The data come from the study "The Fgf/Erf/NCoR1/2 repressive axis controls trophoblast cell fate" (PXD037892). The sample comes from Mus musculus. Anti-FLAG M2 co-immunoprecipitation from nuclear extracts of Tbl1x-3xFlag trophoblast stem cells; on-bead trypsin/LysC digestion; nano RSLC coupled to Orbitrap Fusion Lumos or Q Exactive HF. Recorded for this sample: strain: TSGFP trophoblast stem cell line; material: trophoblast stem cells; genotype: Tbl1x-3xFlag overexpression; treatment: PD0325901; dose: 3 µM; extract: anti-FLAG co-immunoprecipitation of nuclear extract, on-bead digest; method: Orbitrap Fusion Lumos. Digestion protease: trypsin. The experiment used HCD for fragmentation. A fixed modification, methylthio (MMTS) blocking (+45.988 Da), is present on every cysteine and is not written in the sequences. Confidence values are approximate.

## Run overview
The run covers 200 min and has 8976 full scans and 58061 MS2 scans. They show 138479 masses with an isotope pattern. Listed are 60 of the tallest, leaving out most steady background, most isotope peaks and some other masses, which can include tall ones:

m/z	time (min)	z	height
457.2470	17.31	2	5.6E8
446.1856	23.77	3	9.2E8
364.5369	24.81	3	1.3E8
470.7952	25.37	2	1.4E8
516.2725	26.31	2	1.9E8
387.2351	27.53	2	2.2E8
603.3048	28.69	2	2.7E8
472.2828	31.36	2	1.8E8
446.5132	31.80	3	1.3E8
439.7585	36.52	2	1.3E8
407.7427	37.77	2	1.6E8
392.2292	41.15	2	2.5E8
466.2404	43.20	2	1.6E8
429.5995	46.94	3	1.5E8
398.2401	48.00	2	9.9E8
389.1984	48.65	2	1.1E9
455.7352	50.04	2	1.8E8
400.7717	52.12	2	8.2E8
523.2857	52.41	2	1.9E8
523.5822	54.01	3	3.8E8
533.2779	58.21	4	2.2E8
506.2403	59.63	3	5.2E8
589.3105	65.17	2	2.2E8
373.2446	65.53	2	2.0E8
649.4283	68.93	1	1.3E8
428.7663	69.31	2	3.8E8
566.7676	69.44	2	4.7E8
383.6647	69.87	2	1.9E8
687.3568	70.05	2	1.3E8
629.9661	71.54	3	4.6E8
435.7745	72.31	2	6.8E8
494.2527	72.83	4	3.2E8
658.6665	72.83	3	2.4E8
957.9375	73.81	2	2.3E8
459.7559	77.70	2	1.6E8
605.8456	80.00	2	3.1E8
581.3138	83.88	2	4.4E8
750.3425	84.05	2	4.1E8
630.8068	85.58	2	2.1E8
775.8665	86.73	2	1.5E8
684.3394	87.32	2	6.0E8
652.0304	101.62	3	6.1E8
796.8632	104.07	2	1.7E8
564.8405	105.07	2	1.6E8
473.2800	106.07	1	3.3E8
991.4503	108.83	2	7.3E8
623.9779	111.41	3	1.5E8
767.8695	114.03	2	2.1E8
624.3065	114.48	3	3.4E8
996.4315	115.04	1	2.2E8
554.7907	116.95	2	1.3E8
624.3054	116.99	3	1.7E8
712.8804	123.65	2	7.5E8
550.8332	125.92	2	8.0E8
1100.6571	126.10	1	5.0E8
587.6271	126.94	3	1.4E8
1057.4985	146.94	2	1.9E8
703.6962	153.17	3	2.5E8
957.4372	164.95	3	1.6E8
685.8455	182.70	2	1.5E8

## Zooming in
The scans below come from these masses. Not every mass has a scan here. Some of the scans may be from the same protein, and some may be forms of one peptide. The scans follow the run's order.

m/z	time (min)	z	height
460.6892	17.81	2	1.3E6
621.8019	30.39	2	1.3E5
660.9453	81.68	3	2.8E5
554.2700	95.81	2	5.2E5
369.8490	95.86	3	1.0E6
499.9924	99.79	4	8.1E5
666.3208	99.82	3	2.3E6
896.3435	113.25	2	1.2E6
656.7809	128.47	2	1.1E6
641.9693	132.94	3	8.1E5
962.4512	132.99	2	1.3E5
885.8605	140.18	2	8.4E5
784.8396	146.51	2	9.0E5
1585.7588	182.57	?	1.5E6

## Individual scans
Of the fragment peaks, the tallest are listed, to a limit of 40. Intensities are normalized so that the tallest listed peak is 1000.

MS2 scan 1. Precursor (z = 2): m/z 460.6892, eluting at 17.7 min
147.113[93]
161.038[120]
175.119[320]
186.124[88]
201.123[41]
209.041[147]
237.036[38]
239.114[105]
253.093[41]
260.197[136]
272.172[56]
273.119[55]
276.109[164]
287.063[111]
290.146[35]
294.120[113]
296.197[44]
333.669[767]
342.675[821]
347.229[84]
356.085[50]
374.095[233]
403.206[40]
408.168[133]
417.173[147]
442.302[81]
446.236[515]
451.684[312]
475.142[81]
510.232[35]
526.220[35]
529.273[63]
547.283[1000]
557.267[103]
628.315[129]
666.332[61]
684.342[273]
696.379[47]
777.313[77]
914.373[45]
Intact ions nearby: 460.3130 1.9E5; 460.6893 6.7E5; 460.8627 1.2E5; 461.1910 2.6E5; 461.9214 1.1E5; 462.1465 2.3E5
Interpreted peaks: 175.12: y1; 209.04: a2; 237.04: b2; 239.11: int(HT); 273.12: y2-17; 287.06: int(CH); 290.15: y2; 333.67: y6-18^2+; 342.68: y6^2+; 356.09: b3-18; 374.10: b3; 408.17: y7-18^2+; 417.17: y7^2+; 446.24: y4; 451.68: parent-18^2+; 475.14: b4; 529.27: y5-18; 547.28: y5; 666.33: y6-18; 684.34: y6
Rank 1: SCHTGVDR - secure

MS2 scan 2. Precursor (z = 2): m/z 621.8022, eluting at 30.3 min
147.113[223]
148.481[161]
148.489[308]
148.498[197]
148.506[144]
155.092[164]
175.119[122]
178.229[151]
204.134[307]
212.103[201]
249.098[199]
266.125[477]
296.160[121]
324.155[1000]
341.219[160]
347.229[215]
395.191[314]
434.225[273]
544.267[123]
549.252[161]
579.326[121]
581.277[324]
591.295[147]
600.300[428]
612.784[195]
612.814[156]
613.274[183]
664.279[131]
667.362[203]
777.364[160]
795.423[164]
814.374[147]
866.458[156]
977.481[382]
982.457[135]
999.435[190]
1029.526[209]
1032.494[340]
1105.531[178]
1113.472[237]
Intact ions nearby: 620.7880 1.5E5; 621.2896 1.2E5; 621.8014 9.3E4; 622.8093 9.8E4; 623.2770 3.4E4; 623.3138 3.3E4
Interpreted peaks: 147.11: y1; 204.13: y2; 249.10: b2-17; 266.13: b2; 434.23: y4; 544.27: y10-18^2+; 549.25: y5; 579.33: b5; 664.28: y6; 777.36: y7; 977.48: y9; 1105.53: y10
Rank 1: HQTVLDN(deam)TEGK - secure

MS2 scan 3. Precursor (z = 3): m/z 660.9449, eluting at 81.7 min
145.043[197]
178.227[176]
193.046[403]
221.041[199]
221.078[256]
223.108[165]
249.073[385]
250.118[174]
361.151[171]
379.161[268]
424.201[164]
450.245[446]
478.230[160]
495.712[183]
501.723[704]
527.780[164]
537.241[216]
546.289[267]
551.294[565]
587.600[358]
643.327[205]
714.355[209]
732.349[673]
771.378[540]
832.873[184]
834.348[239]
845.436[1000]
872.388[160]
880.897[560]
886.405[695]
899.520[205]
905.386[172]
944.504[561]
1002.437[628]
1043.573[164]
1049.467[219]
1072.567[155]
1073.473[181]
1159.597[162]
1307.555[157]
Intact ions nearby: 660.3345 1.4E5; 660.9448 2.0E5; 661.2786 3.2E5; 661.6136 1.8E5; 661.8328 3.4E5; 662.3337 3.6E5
Interpreted peaks: 193.05: a2; 221.04: b2; 379.16: int(GYTG); 450.25: y4; 551.29: y5; 587.60: y15^3+; 714.36: y6; 771.38: y7; 872.39: y15-17^2+; 880.90: y15^2+; 886.41: y8; 1049.47: y9; 1307.56: y11
Rank 1: CAPNNKEEYN(deam)GYTGAFR - secure

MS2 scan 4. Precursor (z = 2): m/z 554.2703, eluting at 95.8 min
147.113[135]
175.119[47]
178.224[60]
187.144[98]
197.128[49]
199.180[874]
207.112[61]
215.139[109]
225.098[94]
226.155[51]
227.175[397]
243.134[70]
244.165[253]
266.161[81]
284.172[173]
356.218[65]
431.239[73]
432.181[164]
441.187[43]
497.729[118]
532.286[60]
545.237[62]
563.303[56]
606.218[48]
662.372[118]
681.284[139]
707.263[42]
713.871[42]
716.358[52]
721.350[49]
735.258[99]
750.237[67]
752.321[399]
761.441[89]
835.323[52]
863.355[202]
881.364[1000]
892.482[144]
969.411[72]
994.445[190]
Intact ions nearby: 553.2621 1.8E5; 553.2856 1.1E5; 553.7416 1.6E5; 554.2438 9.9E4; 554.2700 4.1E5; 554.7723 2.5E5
Interpreted peaks: 147.11: y1; 199.18: a2; 215.14: int(LE-28); 227.18: b2; 243.13: int(LE); 266.16: y2-18; 284.17: y2; 356.22: b3; 431.24: y3; 432.18: y7-18^2+; 441.19: y7^2+; 497.73: y8^2+; 532.29: y4; 681.28: y5; 752.32: y6; 863.36: y7-18; 881.36: y7; 994.45: y8
Rank 1: LLEACTFHK - secure

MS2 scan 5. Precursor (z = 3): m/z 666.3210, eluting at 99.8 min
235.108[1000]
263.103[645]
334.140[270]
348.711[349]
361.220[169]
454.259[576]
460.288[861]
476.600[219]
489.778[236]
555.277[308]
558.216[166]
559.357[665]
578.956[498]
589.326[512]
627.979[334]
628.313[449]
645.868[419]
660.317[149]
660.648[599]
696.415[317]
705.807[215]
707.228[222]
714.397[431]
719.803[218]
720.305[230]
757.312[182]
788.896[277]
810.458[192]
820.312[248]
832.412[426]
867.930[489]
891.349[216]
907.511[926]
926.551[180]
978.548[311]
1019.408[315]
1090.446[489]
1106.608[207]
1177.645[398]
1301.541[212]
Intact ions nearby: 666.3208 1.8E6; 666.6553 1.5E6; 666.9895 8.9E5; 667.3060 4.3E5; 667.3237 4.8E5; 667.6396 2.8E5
Interpreted peaks: 235.11: a2; 263.10: b2; 334.14: b3; 348.71: y6^2+; 361.22: y3; 454.26: y8^2+; 460.29: y4; 489.78: y9^2+; 555.28: y15^3+; 559.36: y5; 578.96: y16^3+; 589.33: y11^2+; 627.98: y17^3+; 628.31: y17^3+ M+1; 645.87: y12^2+; 660.32: parent-18^3+; 660.65: parent-17^3+; 696.42: y6; 707.23: b6; 714.40: y13^2+; 719.80: b13^2+; 720.31: b13^2+ M+1; 788.90: y14^2+; 810.46: y7; 820.31: b7; 832.41: y15^2+; 867.93: y16^2+; 891.35: b8; 907.51: y8; 978.55: y9; 1019.41: b9; 1090.45: b10; 1106.61: y10; 1177.65: y11; 1301.54: b12
Rank 1: DFASCHLAQAPNHVVVSR - secure

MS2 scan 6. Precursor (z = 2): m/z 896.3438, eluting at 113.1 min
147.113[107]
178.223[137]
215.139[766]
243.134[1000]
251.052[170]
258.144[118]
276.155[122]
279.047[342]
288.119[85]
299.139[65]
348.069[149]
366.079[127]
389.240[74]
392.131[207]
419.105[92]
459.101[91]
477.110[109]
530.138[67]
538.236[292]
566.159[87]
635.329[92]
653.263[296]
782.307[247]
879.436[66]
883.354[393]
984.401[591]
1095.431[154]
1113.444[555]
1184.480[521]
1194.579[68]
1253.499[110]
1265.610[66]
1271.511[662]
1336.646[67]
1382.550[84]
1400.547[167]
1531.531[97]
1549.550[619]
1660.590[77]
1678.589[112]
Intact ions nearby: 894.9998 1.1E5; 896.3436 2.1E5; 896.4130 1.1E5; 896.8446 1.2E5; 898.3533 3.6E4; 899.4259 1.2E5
Interpreted peaks: 147.11: y1; 215.14: a2; 243.13: b2; 251.05: int(EC-28); 258.14: y2-18; 276.16: y2; 279.05: int(EC); 288.12: int(ESA); 348.07: int(CES-18); 366.08: int(CES); 389.24: y3; 392.13: b3; 538.24: y4; 653.26: y5; 782.31: y6; 883.35: y7; 984.40: y8; 1095.43: y9-18; 1113.44: y9; 1184.48: y10; 1253.50: y11-18; 1271.51: y11; 1382.55: y12-18; 1400.55: y12; 1531.53: y13-18; 1549.55: y13; 1660.59: y14-18; 1678.59: y14
Rank 1: IECESAETTEDCIEK - secure

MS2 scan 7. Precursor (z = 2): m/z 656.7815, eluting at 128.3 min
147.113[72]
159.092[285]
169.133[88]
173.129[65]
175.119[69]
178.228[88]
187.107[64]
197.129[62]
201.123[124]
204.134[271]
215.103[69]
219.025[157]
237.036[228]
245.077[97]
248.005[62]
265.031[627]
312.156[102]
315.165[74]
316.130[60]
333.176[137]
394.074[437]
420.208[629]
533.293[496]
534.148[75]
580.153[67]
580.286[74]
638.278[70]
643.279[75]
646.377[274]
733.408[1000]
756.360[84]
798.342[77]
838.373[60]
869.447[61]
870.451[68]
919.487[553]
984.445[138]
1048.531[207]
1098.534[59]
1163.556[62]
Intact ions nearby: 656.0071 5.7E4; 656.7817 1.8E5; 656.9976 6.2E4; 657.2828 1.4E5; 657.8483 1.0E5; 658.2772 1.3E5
Interpreted peaks: 147.11: y1; 159.09: imm(W); 173.13: int(SI-28); 187.11: y2-17; 201.12: int(SI); 204.13: y2; 237.04: a2; 245.08: int(DE); 265.03: b2; 315.17: y3-18; 316.13: int(EW); 333.18: y3; 394.07: b3; 420.21: y4; 533.29: y5; 580.15: b4; 646.38: y6; 733.41: y7; 919.49: y8; 1048.53: y9; 1163.56: y10
Rank 1: CDEWSIISEGK - secure

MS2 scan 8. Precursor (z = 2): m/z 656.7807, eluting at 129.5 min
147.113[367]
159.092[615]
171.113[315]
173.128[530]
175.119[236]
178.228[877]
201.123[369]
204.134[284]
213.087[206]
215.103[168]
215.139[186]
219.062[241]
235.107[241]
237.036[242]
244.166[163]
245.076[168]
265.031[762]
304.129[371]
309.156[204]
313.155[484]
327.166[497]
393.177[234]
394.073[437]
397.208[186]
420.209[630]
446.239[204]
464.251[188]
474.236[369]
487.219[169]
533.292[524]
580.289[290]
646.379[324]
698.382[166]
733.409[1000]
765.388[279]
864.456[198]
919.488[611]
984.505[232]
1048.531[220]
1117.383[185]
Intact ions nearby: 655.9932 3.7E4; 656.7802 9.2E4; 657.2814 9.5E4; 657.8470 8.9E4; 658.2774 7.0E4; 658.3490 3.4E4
The same precursor as scan 7. Recurring here: that scan's y1, y2, y4, y5, y6, y7, y8 and y9.
Interpreted peaks: 147.11: y1; 159.09: imm(W); 173.13: int(SI-28); 201.12: int(SI); 204.13: y2; 237.04: a2; 245.08: int(DE); 265.03: b2; 394.07: b3; 420.21: y4; 533.29: y5; 646.38: y6; 733.41: y7; 919.49: y8; 1048.53: y9
Rank 1: CDEWSIISEGK - secure

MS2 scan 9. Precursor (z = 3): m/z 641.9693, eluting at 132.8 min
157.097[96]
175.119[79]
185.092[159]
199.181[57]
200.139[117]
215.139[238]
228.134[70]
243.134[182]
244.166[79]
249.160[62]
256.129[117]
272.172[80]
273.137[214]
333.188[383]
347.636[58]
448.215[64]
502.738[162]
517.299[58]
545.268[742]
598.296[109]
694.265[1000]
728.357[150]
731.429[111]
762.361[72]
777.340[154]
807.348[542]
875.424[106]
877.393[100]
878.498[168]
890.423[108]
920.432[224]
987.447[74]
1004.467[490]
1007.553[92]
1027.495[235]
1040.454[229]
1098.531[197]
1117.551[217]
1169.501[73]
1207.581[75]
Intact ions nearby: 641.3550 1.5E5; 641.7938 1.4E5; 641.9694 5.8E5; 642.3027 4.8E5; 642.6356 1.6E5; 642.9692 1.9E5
Interpreted peaks: 175.12: y1; 200.14: a2; 215.14: int(EL-28); 228.13: b2; 243.13: int(EL); 273.14: y5^2+; 333.19: y3; 347.64: y6^2+; 448.22: y4; 502.74: b8^2+; 545.27: y5; 694.27: y6; 728.36: b6; 807.35: y7; 875.42: b7; 920.43: y8; 987.45: b8-17; 1004.47: b8; 1117.55: b9
Rank 1: NLKQEDFELLCPDGTR - secure
Likely also present: SPACFTLQELK (2+, m/z 641.81): 185.09: b2; 256.13: b3; 517.30: y4; 731.43: y6; 878.50: y7; 1027.50: y8; 1098.53: y9

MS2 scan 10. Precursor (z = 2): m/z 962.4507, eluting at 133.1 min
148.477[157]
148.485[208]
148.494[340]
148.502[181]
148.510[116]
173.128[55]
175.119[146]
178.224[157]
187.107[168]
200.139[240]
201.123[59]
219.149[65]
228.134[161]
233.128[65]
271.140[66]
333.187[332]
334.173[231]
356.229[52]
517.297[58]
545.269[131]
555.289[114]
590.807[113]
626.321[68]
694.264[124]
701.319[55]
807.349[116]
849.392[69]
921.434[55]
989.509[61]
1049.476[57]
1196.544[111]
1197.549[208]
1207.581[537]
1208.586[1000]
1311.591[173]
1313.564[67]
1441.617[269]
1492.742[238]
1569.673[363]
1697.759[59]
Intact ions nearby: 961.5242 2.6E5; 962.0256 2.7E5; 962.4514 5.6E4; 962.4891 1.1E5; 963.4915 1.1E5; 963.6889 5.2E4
Same neutral mass as scan 9, in a different charge state and at about the same time. Shared peaks include that scan's b2, y1, y3, y5, y6 and y7.
Interpreted peaks: 175.12: y1; 200.14: a2; 228.13: b2; 333.19: y3; 356.23: b3; 545.27: y5; 694.26: y6; 807.35: y7; 1049.48: y9; 1196.54: y10
Rank 1: NLKQEDFELLCPDGTR - secure

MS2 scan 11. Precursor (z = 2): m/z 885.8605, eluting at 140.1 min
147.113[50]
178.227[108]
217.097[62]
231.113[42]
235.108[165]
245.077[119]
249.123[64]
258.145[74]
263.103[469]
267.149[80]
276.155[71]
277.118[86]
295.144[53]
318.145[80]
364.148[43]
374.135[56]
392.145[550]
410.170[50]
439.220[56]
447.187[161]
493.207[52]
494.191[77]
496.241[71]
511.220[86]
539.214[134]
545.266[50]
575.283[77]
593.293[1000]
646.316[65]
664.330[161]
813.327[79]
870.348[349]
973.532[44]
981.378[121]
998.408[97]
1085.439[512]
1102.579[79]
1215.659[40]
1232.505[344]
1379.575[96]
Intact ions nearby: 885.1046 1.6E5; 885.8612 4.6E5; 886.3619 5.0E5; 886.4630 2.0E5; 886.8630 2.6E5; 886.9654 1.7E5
Interpreted peaks: 147.11: y1; 235.11: a2; 245.08: int(DE); 249.12: int(EF-28); 258.15: y2-18; 263.10: b2; 267.15: int(FF-28); 276.16: y2; 277.12: int(EF); 295.14: int(FF); 318.15: int(PGY); 364.15: a3; 374.14: b3-18; 392.15: b3; 439.22: y3; 447.19: int(PGYE); 496.24: y4; 511.22: a4; 539.21: b4; 575.28: y5-18; 593.29: y5; 646.32: y6-18; 664.33: y6; 813.33: y7; 870.35: y8; 981.38: y9-17; 998.41: y9; 1085.44: y10; 1232.51: y11; 1379.58: y12
Rank 1: FDEFFSQGCAPGYEK - secure

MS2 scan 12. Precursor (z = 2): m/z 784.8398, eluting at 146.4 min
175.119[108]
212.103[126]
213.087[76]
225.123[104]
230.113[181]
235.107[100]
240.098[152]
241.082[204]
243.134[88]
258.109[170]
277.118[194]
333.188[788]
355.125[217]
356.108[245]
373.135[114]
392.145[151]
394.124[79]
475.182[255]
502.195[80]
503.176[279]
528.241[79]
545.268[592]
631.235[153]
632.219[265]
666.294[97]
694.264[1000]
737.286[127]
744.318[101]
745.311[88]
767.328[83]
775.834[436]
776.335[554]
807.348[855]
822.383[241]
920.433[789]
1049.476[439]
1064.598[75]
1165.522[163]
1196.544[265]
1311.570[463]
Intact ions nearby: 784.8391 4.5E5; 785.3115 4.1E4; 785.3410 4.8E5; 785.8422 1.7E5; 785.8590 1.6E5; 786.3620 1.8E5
Compared with scan 9, the neutral mass is about 355.22 Da lighter. Recurring here: scan 9's y1, y3, y5, y6, y7 and y8. Moved by the same mass: that scan's b6 to 373.14 (b3 here).
Interpreted peaks: 175.12: y1; 213.09: int(PD); 225.12: int(EL-18); 230.11: a2; 240.10: b2-18; 241.08: b2-17; 243.13: int(EL); 258.11: b2; 277.12: int(FE); 333.19: y3; 355.13: b3-18; 356.11: b3-17; 373.14: b3; 392.15: int(EDF); 502.20: b4-18; 503.18: b4-17; 528.24: y5-17; 545.27: y5; 631.24: b5-18; 632.22: b5-17; 694.26: y6; 744.32: b6-18; 745.31: b6-17; 775.83: parent-18^2+; 776.34: parent-18^2+ M+1; 807.35: y7; 920.43: y8; 1049.48: y9; 1196.54: y10; 1311.57: y11
Rank 1: QEDFELLCPDGTR - secure

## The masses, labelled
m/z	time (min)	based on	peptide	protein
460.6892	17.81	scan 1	SCHTGVDR	Tf
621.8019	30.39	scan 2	HQTVLDN(deam)TEGK	Tf
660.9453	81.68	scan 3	CAPNNKEEYN(deam)GYTGAFR	Tf
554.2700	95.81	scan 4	LLEACTFHK	Tf
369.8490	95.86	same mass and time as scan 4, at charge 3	LLEACTFHK	Tf
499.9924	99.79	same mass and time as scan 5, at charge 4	DFASCHLAQAPNHVVVSR	Tf
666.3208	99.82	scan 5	DFASCHLAQAPNHVVVSR	Tf
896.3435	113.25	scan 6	IECESAETTEDCIEK	Tf
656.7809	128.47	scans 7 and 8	CDEWSIISEGK	Tf
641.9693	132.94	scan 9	NLKQEDFELLCPDGTR	Tf
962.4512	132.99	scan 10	NLKQEDFELLCPDGTR	Tf
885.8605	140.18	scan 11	FDEFFSQGCAPGYEK	Tf
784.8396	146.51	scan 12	QEDFELLCPDGTR	Tf
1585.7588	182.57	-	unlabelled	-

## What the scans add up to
- Scans 1, 2, 3, 4, 5, 6, 7, 8, 9, 10, 11 and 12: 10 peptides of Serotransferrin (Tf, Q921I1). These scans cover residues 373-398, 471-478, 498-512, 526-542, 555-565, 573-588, 593-610 and 688-696 of its 697 residues.